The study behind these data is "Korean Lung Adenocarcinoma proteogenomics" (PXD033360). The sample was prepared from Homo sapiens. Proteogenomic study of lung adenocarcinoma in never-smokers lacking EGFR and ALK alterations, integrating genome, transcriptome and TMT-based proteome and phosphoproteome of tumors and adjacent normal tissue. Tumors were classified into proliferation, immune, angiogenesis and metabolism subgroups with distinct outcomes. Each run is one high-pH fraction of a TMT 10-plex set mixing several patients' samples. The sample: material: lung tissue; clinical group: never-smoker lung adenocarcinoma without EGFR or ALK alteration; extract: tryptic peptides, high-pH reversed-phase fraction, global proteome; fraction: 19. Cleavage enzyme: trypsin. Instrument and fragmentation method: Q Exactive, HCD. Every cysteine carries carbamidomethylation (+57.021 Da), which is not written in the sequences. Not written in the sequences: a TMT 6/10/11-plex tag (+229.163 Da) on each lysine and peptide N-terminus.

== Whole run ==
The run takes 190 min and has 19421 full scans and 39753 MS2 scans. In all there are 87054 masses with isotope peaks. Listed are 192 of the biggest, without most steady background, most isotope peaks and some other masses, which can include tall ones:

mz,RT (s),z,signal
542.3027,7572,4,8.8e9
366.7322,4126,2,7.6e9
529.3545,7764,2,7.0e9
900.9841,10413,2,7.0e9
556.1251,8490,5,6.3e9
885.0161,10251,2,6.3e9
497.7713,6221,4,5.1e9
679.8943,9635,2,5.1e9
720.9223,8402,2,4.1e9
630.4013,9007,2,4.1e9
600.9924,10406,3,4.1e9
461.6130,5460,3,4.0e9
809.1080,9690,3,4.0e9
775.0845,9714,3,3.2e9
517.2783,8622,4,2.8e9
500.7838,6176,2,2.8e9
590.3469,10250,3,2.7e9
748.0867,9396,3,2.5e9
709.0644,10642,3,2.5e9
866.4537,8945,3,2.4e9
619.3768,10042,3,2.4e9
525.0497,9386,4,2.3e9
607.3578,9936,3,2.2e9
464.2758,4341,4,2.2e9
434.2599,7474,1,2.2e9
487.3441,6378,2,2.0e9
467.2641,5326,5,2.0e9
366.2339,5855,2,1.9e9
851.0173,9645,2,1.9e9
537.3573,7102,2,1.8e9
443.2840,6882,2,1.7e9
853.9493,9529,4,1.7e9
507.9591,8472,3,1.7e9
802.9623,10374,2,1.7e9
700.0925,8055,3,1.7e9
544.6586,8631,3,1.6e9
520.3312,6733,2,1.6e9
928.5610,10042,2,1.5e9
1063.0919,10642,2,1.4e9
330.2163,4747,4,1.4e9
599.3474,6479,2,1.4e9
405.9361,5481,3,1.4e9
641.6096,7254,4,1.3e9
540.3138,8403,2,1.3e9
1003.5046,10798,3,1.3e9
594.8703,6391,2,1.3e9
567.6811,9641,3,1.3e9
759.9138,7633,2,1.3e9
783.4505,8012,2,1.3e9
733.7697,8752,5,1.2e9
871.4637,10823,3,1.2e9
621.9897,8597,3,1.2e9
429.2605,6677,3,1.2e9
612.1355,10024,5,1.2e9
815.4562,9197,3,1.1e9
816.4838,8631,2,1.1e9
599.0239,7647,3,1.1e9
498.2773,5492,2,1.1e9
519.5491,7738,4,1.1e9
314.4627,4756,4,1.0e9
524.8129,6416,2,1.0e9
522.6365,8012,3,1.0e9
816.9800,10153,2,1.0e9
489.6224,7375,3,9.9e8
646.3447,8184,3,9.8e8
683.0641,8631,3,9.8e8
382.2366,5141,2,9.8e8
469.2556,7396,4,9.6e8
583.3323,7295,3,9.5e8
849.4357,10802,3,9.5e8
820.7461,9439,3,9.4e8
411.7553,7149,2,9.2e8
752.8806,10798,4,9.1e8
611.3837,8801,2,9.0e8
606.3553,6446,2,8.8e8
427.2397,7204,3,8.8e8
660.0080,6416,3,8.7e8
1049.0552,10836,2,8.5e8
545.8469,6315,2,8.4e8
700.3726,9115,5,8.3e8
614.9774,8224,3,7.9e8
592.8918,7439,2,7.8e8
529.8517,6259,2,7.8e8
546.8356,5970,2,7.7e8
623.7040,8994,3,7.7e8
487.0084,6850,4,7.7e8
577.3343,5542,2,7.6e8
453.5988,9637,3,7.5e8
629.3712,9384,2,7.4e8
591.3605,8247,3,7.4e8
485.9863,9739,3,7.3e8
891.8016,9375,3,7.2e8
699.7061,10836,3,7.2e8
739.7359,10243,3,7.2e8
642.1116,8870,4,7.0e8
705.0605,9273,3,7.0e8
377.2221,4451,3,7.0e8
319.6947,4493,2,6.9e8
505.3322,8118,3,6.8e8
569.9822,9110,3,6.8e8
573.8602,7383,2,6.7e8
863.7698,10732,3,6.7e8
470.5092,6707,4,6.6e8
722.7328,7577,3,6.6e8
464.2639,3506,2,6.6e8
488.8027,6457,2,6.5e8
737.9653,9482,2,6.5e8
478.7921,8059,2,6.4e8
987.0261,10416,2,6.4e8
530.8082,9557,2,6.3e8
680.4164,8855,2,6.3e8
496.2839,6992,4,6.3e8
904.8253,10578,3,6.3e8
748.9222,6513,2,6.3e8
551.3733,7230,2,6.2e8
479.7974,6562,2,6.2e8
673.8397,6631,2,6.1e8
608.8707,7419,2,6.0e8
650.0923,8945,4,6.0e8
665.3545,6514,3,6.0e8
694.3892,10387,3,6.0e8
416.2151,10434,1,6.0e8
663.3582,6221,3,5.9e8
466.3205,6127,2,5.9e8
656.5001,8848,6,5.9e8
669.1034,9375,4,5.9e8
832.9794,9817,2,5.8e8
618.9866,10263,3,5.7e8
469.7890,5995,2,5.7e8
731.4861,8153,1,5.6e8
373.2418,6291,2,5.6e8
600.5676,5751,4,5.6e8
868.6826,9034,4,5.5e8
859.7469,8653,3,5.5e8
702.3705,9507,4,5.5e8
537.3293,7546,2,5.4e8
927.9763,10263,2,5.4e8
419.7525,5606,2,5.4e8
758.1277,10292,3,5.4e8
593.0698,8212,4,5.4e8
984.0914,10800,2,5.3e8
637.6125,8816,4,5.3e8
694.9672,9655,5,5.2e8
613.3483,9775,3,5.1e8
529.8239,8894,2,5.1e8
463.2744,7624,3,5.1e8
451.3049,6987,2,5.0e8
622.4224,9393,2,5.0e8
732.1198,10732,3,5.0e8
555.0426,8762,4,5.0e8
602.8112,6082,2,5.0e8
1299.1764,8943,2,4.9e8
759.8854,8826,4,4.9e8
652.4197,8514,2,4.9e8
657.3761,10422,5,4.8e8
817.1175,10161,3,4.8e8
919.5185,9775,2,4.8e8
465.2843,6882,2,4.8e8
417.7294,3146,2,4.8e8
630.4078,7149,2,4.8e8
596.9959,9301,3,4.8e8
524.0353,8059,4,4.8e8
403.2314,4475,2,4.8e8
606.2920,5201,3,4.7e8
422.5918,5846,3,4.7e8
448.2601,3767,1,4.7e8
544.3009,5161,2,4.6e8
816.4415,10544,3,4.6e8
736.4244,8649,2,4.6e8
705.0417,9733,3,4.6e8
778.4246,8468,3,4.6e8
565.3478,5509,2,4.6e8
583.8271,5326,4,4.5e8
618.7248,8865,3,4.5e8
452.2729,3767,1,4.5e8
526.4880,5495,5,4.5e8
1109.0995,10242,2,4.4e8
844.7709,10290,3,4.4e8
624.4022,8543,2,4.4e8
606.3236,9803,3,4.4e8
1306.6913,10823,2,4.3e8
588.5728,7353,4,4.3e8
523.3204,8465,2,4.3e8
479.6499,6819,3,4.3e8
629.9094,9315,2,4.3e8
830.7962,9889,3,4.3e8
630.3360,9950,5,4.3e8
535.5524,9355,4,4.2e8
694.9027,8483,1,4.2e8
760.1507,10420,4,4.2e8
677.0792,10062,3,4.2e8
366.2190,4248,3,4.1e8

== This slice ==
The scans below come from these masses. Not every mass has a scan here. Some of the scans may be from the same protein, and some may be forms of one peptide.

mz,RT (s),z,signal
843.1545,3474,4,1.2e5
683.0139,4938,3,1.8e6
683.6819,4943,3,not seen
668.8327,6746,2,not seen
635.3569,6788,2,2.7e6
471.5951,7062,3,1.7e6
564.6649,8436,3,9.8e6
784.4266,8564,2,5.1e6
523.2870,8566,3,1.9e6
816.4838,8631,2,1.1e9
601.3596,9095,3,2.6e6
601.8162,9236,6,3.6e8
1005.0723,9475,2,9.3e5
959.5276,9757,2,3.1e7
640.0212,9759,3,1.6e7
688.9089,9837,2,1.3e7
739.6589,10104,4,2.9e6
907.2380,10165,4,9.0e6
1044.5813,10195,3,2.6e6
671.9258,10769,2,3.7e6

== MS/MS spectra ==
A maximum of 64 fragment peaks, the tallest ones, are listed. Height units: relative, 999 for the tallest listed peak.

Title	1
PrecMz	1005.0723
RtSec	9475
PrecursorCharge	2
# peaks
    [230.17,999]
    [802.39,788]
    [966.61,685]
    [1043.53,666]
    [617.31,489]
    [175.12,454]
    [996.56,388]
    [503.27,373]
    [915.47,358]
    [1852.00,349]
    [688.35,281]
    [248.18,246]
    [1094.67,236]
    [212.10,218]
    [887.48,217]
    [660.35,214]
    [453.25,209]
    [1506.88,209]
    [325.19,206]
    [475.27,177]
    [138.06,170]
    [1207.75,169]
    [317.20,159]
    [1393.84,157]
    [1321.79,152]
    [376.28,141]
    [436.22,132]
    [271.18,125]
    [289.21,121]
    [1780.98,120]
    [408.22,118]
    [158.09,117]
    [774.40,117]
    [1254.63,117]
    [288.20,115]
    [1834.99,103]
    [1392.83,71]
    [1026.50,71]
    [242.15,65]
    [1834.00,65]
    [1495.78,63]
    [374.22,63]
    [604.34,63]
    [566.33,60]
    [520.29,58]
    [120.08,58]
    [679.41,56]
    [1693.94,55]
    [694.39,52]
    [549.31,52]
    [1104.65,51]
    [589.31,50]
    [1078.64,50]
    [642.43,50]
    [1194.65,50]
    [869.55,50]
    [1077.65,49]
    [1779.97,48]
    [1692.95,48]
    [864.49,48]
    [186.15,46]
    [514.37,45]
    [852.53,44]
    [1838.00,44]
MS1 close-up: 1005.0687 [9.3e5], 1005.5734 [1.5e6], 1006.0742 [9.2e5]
Suggested sequence: SGENANIQPNIQLILR [0.99]
Protein: Mediator of RNA polymerase II transcription subunit 24 (MED24, O75448)
Interpreted peaks: 230.17 [cleaved tag], 802.39 [b6], 966.61 [y8], 1043.53 [b8], 617.31 [b4], 175.12 [y1], 996.56 [precursor-17^2+], 503.27 [b3], 915.47 [b7], 688.35 [b5], 1094.67 [y9], 212.10 [internal PN], 887.48 [a7], 660.35 [a5], 453.25 [internal NIQP], 1506.88 [y13], 325.19 [internal PNI], 475.27 [a3], 1207.75 [y10], 317.20 [b1], 1321.79 [y11], 271.18 [y2-17], 289.21 [a1], 158.09 [y1-17], 774.40 [a6], 1254.63 [b10], 288.20 [y2], 1392.83 [y12], 1026.50 [b8-17], 242.15 [internal IQ], 1495.78 [b12], 374.22 [b2], 566.33 [internal PNIQL], 679.41 [internal PNIQLI], 1693.94 [y15 isotope], 589.31 [a4], 642.43 [y5], 869.55 [y7], 1077.65 [y9-17], 1692.95 [y15], 514.37 [y4], 852.53 [y7-17]

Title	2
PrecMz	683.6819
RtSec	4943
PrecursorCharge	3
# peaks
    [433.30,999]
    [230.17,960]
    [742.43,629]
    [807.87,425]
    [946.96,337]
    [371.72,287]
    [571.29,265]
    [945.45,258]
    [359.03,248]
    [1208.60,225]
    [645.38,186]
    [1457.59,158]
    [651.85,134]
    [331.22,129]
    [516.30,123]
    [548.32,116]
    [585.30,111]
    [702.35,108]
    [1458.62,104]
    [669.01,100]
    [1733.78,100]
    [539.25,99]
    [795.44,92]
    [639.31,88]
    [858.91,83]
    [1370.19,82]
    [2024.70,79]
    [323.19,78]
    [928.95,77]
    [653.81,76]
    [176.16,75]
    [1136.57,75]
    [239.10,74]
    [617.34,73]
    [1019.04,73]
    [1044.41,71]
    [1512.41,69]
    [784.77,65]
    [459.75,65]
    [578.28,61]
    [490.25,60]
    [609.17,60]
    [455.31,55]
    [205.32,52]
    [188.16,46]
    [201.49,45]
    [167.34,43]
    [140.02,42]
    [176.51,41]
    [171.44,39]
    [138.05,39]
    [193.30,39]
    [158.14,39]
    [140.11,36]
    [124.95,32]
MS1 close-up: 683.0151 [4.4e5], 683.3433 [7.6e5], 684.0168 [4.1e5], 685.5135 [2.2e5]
Suggested sequence: TGQECRDTQPPDGK at M+2 [0.90]
Protein: Pleckstrin homology domain-containing family B member 2 (PLEKHB2, Q96CS7)
Interpreted peaks: 433.30 [y2], 230.17 [cleaved tag], 742.43 [y5], 807.87 [b12^2+], 371.72 [y5^2+], 645.38 [y4], 331.22 [b1], 516.30 [b3], 548.32 [y3], 858.91 [y13^2+], 323.19 [y4^2+]

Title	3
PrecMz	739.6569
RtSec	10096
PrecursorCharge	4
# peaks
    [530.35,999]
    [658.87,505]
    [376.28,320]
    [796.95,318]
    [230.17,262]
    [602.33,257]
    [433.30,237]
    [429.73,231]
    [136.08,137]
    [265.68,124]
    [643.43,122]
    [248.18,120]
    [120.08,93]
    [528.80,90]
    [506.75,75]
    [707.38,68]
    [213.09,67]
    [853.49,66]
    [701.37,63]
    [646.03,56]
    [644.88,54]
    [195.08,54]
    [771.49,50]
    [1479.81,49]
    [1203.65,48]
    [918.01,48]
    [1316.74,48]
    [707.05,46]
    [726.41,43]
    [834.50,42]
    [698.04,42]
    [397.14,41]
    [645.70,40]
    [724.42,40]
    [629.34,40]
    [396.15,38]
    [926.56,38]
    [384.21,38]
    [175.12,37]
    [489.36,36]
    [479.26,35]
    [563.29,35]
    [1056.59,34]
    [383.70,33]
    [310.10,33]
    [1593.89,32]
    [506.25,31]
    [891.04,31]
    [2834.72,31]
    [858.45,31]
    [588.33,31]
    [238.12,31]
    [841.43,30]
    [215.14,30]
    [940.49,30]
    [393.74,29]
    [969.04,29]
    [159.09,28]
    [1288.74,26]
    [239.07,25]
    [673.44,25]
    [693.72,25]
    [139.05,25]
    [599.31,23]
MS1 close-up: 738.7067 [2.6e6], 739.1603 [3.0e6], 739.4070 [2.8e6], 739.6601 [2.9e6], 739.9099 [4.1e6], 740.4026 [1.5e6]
Suggested sequence: VEREDVVFLYLIEM(+15.99)DSQLPGK at M+1 [0.99]
Protein: Rabankyrin-5 (ANKFY1, Q9P2R3)
Interpreted peaks: 530.35 [y3], 658.87 [b9^2+], 376.28 [y1], 796.95 [b11^2+], 230.17 [cleaved tag], 602.33 [b8^2+], 433.30 [y2], 429.73 [b5^2+], 136.08 [imm(Y)], 265.68 [y3^2+], 643.43 [y4], 120.08 [imm(F)], 528.80 [b7^2+], 853.49 [b12^2+], 771.49 [y5], 1479.81 [b10], 1203.65 [b8], 918.01 [b13^2+], 1316.74 [b9], 479.26 [b6^2+], 1056.59 [b7], 858.45 [b5], 841.43 [b5-17], 940.49 [b6-17], 1288.74 [a9]

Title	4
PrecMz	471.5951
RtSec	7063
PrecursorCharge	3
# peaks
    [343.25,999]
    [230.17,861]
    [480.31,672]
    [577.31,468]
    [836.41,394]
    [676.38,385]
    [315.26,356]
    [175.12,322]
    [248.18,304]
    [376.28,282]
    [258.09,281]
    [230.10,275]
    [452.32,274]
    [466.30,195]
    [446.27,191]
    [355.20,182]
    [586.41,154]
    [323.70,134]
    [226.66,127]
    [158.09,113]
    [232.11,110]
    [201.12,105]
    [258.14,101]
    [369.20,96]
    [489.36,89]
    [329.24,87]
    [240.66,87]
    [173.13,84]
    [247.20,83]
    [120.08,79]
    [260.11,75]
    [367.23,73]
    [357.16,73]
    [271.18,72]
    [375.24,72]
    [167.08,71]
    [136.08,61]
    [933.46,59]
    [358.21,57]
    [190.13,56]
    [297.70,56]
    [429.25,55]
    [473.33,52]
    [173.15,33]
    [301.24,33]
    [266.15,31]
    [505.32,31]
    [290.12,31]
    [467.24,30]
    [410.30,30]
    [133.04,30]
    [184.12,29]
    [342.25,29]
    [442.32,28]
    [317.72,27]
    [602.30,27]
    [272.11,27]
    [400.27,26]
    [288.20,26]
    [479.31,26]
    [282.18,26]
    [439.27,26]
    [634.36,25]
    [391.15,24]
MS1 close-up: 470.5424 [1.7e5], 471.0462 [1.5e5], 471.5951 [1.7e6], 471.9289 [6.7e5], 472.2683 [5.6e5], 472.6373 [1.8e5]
Suggested sequence: LHPCVMASLR [0.99]
Protein: All-trans-retinol 13,14-reductase (RETSAT, Q6NUM9)
Interpreted peaks: 343.25 [b1], 230.17 [cleaved tag], 480.31 [b2], 577.31 [y5], 836.41 [y7], 676.38 [y6], 315.26 [a1], 175.12 [y1], 258.09 [internal PC], 230.10 [internal PC-28], 452.32 [a2], 446.27 [y4], 158.09 [y1-17], 232.11 [internal CV-28], 201.12 [internal SL], 369.20 [b4^2+], 240.66 [b2^2+], 173.13 [internal SL-28], 260.11 [internal CV], 357.16 [internal PCV], 271.18 [y2-17], 375.24 [y3], 933.46 [y8], 358.21 [y3-17], 429.25 [y4-17], 290.12 [internal MAS], 467.24 [y8^2+], 133.04 [imm(C(cam))], 272.11 [internal MAS-18], 288.20 [y2], 391.15 [internal CVM]

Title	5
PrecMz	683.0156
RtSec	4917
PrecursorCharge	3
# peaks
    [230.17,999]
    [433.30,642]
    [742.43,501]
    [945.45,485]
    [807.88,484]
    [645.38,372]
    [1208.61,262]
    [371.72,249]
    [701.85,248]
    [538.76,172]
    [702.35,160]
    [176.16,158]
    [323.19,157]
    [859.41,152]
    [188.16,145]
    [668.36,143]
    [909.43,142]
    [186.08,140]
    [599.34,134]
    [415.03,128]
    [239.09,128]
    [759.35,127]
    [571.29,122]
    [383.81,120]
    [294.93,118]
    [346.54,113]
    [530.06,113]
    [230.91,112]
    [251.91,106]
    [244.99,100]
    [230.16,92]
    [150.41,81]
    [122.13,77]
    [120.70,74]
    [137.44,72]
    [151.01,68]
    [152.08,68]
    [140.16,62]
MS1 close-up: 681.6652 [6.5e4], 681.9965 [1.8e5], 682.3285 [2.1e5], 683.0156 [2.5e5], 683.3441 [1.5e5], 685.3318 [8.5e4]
Suggested sequence: TGQECRDTQPPDGK [0.70]
Protein: Pleckstrin homology domain-containing family B member 2 (PLEKHB2, Q96CS7), if the peptide is right
Interpreted peaks: 230.17 [cleaved tag], 433.30 [y2], 742.43 [y5], 807.88 [b12^2+], 645.38 [y4], 371.72 [y5^2+], 701.85 [y10^2+], 538.76 [b7^2+], 323.19 [y4^2+]

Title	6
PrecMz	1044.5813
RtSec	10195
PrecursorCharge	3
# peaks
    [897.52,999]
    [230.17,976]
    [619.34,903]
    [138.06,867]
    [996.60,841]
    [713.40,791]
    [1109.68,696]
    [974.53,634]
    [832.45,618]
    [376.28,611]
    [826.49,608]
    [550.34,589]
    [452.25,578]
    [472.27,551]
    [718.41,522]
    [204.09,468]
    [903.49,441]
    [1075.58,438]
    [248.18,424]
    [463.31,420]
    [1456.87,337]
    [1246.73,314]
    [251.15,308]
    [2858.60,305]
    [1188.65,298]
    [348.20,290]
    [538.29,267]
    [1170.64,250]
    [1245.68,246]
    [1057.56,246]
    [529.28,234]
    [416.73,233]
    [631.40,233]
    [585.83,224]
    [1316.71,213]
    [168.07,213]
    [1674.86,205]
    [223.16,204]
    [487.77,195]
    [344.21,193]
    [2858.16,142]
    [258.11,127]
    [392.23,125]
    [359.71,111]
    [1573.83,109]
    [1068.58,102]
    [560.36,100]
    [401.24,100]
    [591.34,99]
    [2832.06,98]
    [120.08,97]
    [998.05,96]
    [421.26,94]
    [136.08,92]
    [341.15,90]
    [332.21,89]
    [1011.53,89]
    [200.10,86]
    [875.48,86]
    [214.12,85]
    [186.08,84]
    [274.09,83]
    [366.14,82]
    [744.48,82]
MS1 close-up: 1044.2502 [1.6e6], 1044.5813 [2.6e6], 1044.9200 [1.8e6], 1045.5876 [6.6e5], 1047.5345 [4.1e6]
Suggested sequence: NGAFVNAATLGAQETPLHLVALYSSK at M+1 [0.99]
Protein: Rabankyrin-5 (ANKFY1, Q9P2R3)
Interpreted peaks: 897.52 [y6], 230.17 [cleaved tag], 619.34 [b4], 996.60 [y7], 713.40 [y4], 1109.68 [y8], 974.53 [b8], 832.45 [b6], 376.28 [y1], 826.49 [y5], 550.34 [y3], 472.27 [b3], 718.41 [b5], 903.49 [b7], 1075.58 [b9], 463.31 [y2], 1456.87 [y11], 1246.73 [y9], 251.15 [internal LH], 1188.65 [b10], 348.20 [y4-18^2+], 1170.64 [b10-18], 1245.68 [b11], 1057.56 [b9-18], 631.40 [internal PLHLVA], 1316.71 [b12], 1674.86 [b15], 223.16 [y2-18^2+], 344.21 [b1], 258.11 [internal QE], 1573.83 [b14], 560.36 [internal PLHLV], 401.24 [b2], 591.34 [a4], 120.08 [imm(F)], 421.26 [internal HLVA], 136.08 [imm(Y)], 1011.53 [b18^2+], 200.10 [internal AQ], 214.12 [internal VN]

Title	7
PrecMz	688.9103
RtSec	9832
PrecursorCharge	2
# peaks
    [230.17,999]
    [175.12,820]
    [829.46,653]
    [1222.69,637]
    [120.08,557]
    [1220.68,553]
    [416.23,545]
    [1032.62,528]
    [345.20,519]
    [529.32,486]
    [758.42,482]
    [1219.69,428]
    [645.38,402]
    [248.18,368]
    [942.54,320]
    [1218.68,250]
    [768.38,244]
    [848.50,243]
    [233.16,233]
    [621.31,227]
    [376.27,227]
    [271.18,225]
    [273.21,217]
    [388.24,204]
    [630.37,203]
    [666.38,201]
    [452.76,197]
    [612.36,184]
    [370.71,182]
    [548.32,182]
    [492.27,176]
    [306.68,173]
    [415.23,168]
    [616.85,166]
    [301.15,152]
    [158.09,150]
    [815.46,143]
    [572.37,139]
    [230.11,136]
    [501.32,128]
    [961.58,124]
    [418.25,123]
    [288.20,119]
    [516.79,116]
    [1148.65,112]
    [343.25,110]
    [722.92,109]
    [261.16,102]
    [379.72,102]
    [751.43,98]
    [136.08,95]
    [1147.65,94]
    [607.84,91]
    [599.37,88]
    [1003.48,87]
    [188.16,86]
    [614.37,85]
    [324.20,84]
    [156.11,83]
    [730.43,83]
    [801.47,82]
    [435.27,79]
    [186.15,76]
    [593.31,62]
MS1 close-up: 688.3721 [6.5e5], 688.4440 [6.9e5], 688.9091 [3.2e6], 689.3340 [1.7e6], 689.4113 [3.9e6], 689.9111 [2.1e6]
Suggested sequence: DAITQALFLR [0.99]
Protein: WD repeat-containing protein 3 (WDR3, Q9UNX4)
Interpreted peaks: 230.17 [cleaved tag], 175.12 [y1], 829.46 [b6], 120.08 [imm(F)], 416.23 [b2], 1032.62 [y9], 345.20 [b1], 529.32 [b3], 758.42 [b5], 942.54 [b7], 848.50 [y7], 233.16 [internal LF-28], 271.18 [y2-17], 388.24 [a2], 630.37 [b4], 612.36 [b4-18], 301.15 [internal TQA], 158.09 [y1-17], 230.11 [internal TQ], 501.32 [a3], 961.58 [y8], 418.25 [y3-17], 288.20 [y2], 261.16 [internal LF], 730.43 [y6-17], 801.47 [a6], 435.27 [y3]

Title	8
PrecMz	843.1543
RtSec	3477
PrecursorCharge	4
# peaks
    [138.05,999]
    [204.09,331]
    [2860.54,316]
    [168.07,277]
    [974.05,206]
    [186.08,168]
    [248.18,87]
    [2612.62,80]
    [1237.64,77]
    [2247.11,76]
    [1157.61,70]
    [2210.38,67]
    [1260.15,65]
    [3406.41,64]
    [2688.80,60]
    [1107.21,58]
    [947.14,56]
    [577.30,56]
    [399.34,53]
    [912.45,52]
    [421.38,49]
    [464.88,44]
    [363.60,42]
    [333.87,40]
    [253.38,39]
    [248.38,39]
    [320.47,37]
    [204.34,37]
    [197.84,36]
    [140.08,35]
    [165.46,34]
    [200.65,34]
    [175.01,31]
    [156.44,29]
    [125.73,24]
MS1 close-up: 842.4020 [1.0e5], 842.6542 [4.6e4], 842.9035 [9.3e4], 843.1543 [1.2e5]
Suggested sequence: unassigned

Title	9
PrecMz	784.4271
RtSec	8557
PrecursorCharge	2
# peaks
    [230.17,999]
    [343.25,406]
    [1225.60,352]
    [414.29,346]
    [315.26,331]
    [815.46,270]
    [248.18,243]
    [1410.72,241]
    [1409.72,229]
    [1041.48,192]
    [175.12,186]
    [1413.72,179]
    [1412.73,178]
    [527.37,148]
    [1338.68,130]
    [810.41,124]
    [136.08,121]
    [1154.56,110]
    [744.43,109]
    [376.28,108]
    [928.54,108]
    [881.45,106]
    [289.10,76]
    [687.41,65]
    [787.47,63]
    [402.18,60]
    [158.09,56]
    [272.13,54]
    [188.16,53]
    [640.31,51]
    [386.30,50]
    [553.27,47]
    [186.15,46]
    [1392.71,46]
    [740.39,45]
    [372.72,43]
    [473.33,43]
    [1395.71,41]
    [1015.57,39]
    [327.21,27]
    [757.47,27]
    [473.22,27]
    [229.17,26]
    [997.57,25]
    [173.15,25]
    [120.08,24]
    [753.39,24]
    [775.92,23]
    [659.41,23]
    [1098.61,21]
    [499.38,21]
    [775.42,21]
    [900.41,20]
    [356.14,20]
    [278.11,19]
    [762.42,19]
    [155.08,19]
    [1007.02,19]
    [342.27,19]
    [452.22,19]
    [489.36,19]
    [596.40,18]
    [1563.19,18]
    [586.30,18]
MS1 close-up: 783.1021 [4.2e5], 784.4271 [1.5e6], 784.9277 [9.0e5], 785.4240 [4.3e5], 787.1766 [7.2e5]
Suggested sequence: IAICGAISTYNR [0.99]
Protein: Prostaglandin reductase 1 (PTGR1, Q14914)
Interpreted peaks: 230.17 [cleaved tag], 343.25 [b1], 1225.60 [y11], 414.29 [b2], 315.26 [a1], 815.46 [b6], 1041.48 [y9], 175.12 [y1], 527.37 [b3], 136.08 [imm(Y)], 1154.56 [y10], 744.43 [b5], 928.54 [b7], 881.45 [y8], 289.10 [internal CGA], 687.41 [b4], 787.47 [a6], 402.18 [internal AICG], 158.09 [y1-17], 272.13 [y2-17], 640.31 [y5], 386.30 [a2], 553.27 [y4], 1015.57 [b8], 997.57 [b8-18], 753.39 [y6], 775.92 [precursor-17^2+], 659.41 [a4], 1098.61 [b9-18], 499.38 [a3], 775.42 [precursor-18^2+], 278.11 [internal YN], 452.22 [y3]

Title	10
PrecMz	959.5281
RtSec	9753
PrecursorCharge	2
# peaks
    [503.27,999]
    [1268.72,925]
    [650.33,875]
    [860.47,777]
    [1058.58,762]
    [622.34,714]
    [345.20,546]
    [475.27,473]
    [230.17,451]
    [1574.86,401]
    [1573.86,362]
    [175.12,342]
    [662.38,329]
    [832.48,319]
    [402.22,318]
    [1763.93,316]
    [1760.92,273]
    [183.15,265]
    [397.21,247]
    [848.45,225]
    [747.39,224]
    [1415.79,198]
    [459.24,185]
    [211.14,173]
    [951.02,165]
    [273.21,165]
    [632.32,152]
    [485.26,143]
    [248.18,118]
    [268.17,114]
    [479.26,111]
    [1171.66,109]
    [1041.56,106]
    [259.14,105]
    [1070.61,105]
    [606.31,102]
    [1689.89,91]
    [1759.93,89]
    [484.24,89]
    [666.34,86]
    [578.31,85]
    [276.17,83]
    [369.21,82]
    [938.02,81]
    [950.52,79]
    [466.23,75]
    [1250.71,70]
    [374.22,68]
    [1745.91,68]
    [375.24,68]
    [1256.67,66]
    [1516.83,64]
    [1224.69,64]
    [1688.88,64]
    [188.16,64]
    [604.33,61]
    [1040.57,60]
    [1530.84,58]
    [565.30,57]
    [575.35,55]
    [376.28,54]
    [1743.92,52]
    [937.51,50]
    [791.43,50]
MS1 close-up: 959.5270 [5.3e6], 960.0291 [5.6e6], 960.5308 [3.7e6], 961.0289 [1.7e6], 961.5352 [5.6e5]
Suggested sequence: DGTFPLPIGESVTVTR [0.99]
Protein: Intercellular adhesion molecule 1 (ICAM1, P05362)
Interpreted peaks: 503.27 [b3], 1268.72 [y12], 650.33 [b4], 860.47 [b6], 1058.58 [y10], 622.34 [a4], 345.20 [b1], 475.27 [a3], 230.17 [cleaved tag], 1574.86 [y15 isotope], 1573.86 [y15], 175.12 [y1], 662.38 [y6], 832.48 [a6], 402.22 [b2], 183.15 [internal PL-28], 397.21 [internal PIGE], 848.45 [y8], 747.39 [b5], 1415.79 [y13], 211.14 [internal PL], 951.02 [precursor-18^2+ isotope], 632.32 [b4-18], 485.26 [b3-18], 268.17 [internal PIG], 1171.66 [y11], 1041.56 [y10-17], 259.14 [y2-17], 1070.61 [b8], 484.24 [internal PIGES], 276.17 [y2], 950.52 [precursor-18^2+], 1250.71 [y12-18], 374.22 [a2], 375.24 [y3], 1256.67 [b10], 1516.83 [y14], 1040.57 [y10-18], 575.35 [y5], 791.43 [y7]

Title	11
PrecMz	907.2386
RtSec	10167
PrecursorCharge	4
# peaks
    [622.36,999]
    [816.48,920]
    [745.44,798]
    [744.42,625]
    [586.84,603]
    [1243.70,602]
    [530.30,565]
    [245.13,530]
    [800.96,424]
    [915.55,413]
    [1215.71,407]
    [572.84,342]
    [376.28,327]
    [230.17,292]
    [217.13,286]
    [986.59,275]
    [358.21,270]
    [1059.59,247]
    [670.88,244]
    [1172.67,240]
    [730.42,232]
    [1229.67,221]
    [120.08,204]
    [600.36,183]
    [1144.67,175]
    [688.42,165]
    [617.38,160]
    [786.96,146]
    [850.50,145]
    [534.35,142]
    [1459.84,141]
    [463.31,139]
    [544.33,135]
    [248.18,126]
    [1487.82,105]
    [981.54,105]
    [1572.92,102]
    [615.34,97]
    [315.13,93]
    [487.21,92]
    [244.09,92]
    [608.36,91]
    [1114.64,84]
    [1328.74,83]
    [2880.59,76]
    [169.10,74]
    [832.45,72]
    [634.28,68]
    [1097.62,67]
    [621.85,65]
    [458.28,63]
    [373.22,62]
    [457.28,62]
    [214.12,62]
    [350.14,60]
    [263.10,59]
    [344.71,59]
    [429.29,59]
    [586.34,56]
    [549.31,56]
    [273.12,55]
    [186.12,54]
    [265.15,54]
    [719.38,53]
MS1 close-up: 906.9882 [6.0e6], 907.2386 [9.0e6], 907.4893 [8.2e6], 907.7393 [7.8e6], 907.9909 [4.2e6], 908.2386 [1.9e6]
Suggested sequence: RVSMELGGLAPFIVFDSANVDQAVAGAM(+15.99)ASK [0.90]
Protein: Succinate-semialdehyde dehydrogenase, mitochondrial (ALDH5A1, P51649)
Interpreted peaks: 622.36 [b10^2+], 816.48 [y7-64], 745.44 [y6-64], 744.42 [b12^2+], 586.84 [b9^2+], 1243.70 [b10], 530.30 [b8^2+], 245.13 [internal PF], 800.96 [b13^2+], 915.55 [y8-64], 1215.71 [a10], 376.28 [y1], 230.17 [cleaved tag], 217.13 [internal PF-28], 986.59 [y9-64], 358.21 [internal PFI], 1059.59 [b8], 670.88 [b11^2+], 1172.67 [b9], 1229.67 [y11-64], 120.08 [imm(F)], 1144.67 [a9], 688.42 [y5-64], 617.38 [y4-64], 850.50 [b14^2+], 534.35 [y3], 1459.84 [a12], 463.31 [y2], 1487.82 [b12], 981.54 [b16^2+], 315.13 [internal DQA], 244.09 [internal DQ], 1114.64 [y10-64], 1328.74 [y12-64], 169.10 [internal AP], 832.45 [b5], 457.28 [internal PFIV], 214.12 [internal NV], 350.14 [internal FDS], 263.10 [internal FD], 273.12 [internal SAN], 186.12 [internal NV-28], 719.38 [internal PFIVFD]

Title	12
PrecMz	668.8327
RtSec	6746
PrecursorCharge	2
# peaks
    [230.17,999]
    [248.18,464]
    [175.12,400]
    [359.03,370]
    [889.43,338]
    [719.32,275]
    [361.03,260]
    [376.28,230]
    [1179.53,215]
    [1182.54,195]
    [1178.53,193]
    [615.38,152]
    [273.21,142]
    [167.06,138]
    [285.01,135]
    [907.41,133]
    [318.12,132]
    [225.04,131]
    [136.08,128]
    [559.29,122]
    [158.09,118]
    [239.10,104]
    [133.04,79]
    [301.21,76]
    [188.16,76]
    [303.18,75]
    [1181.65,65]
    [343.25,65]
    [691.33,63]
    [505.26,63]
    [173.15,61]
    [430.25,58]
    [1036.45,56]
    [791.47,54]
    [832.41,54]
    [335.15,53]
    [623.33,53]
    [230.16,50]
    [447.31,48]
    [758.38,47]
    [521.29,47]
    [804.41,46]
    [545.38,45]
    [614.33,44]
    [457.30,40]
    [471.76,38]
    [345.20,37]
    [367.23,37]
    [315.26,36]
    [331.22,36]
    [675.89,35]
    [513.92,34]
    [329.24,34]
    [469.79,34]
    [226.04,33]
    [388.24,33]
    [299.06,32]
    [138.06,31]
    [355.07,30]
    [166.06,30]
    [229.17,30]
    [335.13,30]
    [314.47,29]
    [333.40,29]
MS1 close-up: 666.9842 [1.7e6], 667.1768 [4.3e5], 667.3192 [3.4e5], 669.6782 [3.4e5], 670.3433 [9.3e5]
Suggested sequence: AEECIGLCR [0.99]
Protein: Mediator of RNA polymerase II transcription subunit 24 (MED24, O75448)
Interpreted peaks: 230.17 [cleaved tag], 175.12 [y1], 889.43 [b6], 719.32 [b4], 273.21 [a1], 907.41 [y7], 318.12 [y2-17], 559.29 [b3], 158.09 [y1-17], 133.04 [imm(C(cam))], 301.21 [b1], 505.26 [y4], 430.25 [b2], 1036.45 [y8], 832.41 [b5], 335.15 [y2], 804.41 [a5]

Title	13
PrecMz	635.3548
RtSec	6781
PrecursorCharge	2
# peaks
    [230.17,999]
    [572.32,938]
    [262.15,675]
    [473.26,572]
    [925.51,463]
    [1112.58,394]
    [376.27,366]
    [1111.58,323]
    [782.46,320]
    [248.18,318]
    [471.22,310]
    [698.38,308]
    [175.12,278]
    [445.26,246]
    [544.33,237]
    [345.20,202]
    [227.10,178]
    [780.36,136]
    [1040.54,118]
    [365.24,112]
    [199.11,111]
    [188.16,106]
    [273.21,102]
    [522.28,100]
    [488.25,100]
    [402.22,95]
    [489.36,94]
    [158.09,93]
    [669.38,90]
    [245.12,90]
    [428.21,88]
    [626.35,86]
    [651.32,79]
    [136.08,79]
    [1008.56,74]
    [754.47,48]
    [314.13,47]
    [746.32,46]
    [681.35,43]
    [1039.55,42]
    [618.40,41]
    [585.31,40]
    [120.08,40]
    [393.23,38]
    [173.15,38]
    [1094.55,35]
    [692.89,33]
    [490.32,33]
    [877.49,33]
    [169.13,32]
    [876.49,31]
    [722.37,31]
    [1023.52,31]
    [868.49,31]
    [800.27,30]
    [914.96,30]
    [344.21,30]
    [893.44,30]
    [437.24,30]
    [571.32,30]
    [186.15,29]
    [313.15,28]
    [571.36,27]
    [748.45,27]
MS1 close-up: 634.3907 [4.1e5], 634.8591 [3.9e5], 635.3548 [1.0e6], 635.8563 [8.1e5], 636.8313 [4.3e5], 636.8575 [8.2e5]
Suggested sequence: DGAVPLPESR [0.99]
Protein: BTB/POZ domain-containing adapter for CUL3-mediated RhoA degradation protein 3 (KCTD10, Q9H3F6)
Interpreted peaks: 230.17 [cleaved tag], 572.32 [b4], 262.15 [y2], 473.26 [b3], 925.51 [y9], 782.46 [b6], 471.22 [y4-17], 698.38 [y6], 175.12 [y1], 445.26 [a3], 544.33 [a4], 345.20 [b1], 227.10 [internal PE], 199.11 [internal PE-28], 488.25 [y4], 402.22 [b2], 158.09 [y1-17], 669.38 [b5], 245.12 [y2-17], 626.35 [precursor-18^2+], 1008.56 [b8], 754.47 [a6], 314.13 [internal PES], 681.35 [y6-17], 868.49 [y8], 437.24 [internal PLPE]

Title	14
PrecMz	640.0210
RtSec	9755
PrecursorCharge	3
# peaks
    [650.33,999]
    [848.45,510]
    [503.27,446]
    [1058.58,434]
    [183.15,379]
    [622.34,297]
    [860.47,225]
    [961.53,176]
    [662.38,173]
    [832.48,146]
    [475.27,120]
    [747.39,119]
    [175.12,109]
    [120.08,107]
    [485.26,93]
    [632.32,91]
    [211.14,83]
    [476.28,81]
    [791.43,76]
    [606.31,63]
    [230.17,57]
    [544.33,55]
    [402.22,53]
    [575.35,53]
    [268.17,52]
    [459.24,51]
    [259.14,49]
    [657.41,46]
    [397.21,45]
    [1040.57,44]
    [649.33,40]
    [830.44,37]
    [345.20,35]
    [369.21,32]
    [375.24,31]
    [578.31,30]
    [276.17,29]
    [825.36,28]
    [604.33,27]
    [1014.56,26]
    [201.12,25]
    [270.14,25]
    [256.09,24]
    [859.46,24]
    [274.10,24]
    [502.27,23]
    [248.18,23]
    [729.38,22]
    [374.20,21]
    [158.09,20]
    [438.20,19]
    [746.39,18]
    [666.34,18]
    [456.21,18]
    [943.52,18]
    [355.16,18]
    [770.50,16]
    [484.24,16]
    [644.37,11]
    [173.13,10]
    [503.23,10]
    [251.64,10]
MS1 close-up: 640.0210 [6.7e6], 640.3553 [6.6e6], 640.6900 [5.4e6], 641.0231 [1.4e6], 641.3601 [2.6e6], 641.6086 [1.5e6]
Same neutral mass as scan 10, in a different charge state and at about the same time. Shared peaks include that scan's y1, y2, y3, y5, y6, y7, y8 and y10.
Suggested sequence: DGTFPLPIGESVTVTR [0.99]
Protein: Intercellular adhesion molecule 1 (ICAM1, P05362)
Interpreted peaks: 650.33 [b4], 848.45 [y8], 503.27 [b3], 1058.58 [y10], 183.15 [internal PL-28], 622.34 [a4], 860.47 [b6], 961.53 [y9], 662.38 [y6], 832.48 [a6], 475.27 [a3], 747.39 [b5], 175.12 [y1], 120.08 [imm(F)], 485.26 [b3-18], 632.32 [b4-18], 211.14 [internal PL], 476.28 [y4], 791.43 [y7], 230.17 [cleaved tag], 402.22 [b2], 575.35 [y5], 268.17 [internal PIG], 259.14 [y2-17], 397.21 [internal PIGE], 1040.57 [y10-18], 830.44 [y8-18], 345.20 [b1], 375.24 [y3], 276.17 [y2], 201.12 [internal VT], 256.09 [internal GES-18], 274.10 [internal GES], 729.38 [b5-18], 158.09 [y1-17], 943.52 [y9-18], 484.24 [internal PIGES], 644.37 [y6-18], 173.13 [internal VT-28]

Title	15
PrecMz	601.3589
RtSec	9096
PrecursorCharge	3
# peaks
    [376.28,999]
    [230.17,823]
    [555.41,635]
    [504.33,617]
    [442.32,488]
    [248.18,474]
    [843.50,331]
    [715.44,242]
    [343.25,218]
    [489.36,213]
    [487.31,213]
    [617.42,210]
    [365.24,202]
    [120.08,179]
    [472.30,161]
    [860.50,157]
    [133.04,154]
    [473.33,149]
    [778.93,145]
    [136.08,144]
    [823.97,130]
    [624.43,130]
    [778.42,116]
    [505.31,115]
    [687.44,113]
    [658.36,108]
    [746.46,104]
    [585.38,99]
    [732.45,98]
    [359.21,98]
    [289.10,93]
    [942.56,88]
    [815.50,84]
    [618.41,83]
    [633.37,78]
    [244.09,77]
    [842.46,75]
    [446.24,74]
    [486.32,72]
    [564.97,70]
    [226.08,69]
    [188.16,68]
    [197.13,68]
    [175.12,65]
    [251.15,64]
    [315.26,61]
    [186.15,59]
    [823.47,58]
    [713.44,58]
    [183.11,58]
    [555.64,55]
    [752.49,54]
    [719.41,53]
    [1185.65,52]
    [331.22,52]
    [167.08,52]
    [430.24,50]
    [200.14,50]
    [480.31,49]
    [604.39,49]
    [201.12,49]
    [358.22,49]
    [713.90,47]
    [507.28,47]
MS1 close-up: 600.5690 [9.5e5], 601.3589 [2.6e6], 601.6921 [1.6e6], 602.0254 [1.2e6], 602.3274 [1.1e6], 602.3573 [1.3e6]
Suggested sequence: LVLCQVNEIQK [0.99]
Protein: Keratin, type I cytoskeletal 23 (KRT23, Q9C075) (or a close relative), a common contaminant
Interpreted peaks: 376.28 [y1], 230.17 [cleaved tag], 555.41 [b3], 504.33 [y2], 442.32 [b2], 843.50 [b5], 715.44 [b4], 343.25 [b1], 487.31 [y2-17], 617.42 [y3], 860.50 [y5], 133.04 [imm(C(cam))], 687.44 [a4], 746.46 [y4], 289.10 [internal CQ], 942.56 [b6], 815.50 [a5], 244.09 [internal NE], 486.32 [y2-18], 226.08 [internal NE-18], 315.26 [a1], 1185.65 [b8]

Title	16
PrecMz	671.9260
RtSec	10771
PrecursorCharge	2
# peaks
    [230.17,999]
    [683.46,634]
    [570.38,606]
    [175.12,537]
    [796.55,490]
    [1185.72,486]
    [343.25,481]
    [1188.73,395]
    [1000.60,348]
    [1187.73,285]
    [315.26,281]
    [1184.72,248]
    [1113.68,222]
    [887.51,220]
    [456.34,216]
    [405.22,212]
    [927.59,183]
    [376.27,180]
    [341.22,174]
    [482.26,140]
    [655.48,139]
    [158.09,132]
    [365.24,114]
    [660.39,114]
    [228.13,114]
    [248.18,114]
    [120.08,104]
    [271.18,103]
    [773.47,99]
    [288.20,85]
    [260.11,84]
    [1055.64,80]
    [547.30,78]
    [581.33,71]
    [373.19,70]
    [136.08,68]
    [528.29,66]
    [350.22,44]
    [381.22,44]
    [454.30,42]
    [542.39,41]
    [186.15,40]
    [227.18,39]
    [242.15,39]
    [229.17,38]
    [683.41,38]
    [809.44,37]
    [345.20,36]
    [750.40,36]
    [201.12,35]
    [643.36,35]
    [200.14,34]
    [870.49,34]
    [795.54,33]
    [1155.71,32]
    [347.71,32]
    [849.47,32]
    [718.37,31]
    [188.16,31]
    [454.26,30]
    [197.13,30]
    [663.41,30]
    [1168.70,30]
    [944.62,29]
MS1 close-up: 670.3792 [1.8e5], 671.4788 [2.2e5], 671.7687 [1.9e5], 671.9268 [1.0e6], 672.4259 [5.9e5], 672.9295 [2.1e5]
Suggested sequence: LLNILMQLR [0.99]
Protein: SWI/SNF-related matrix-associated actin-dependent regulator of chromatin subfamily A member 5 (SMARCA5, O60264) (or a close relative)
Interpreted peaks: 230.17 [cleaved tag], 683.46 [b4], 570.38 [b3], 175.12 [y1], 796.55 [b5], 343.25 [b1], 1000.60 [y8], 315.26 [a1], 887.51 [y7], 456.34 [b2], 927.59 [b6], 341.22 [internal LNI], 158.09 [y1-17], 660.39 [y5], 228.13 [internal LN], 271.18 [y2-17], 773.47 [y6], 288.20 [y2], 260.11 [internal MQ], 1055.64 [b7], 547.30 [y4], 373.19 [internal LMQ], 454.30 [internal LNIL], 542.39 [a3], 227.18 [internal IL], 242.15 [internal QL], 643.36 [y5-17], 200.14 [internal LN-28], 870.49 [y7-17], 663.41 [precursor-17^2+]

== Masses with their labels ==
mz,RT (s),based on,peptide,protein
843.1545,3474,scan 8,unlabelled,-
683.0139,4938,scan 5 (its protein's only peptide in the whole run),TGQECRDTQPPDGK (uncertain),"PLEKHB2, if the peptide is right (rests on one peptide)"
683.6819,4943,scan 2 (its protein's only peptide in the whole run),TGQECRDTQPPDGK at M+2,PLEKHB2 (rests on one peptide)
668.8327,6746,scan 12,AEECIGLCR,MED24
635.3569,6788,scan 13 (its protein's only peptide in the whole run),DGAVPLPESR,KCTD10 (rests on one peptide)
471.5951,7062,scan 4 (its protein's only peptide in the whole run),LHPCVMASLR,RETSAT (rests on one peptide)
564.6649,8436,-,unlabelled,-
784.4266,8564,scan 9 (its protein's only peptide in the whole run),IAICGAISTYNR,PTGR1 (rests on one peptide)
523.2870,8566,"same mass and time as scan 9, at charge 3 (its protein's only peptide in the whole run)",IAICGAISTYNR,PTGR1 (rests on one peptide)
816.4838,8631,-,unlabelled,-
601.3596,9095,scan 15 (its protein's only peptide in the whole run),LVLCQVNEIQK,"KRT23 (or a close relative), a contaminant (rests on one peptide)"
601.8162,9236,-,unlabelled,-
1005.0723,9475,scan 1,SGENANIQPNIQLILR,MED24
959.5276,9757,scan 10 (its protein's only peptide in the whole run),DGTFPLPIGESVTVTR,ICAM1 (rests on one peptide)
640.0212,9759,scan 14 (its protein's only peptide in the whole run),DGTFPLPIGESVTVTR,ICAM1 (rests on one peptide)
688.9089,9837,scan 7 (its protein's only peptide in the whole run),DAITQALFLR,WDR3 (rests on one peptide)
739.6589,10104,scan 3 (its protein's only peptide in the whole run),VEREDVVFLYLIEM(+15.99)DSQLPGK at M+1,ANKFY1 (rests on one peptide)
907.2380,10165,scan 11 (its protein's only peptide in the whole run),RVSMELGGLAPFIVFDSANVDQAVAGAM(+15.99)ASK,ALDH5A1 (rests on one peptide)
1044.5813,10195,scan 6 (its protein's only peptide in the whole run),NGAFVNAATLGAQETPLHLVALYSSK at M+1,ANKFY1 (rests on one peptide)
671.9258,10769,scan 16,LLNILMQLR,SMARCA5 (or a close relative)

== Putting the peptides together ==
- Scans 1 and 12: 2 peptides of Mediator of RNA polymerase II transcription subunit 24 (MED24, O75448). These scans cover residues 114-122 and 397-412 of its 989 residues.
- Scans 3 and 6: 2 peptides of Rabankyrin-5 (ANKFY1, Q9P2R3). These scans cover residues 228-248 and 311-336 of its 1169 residues.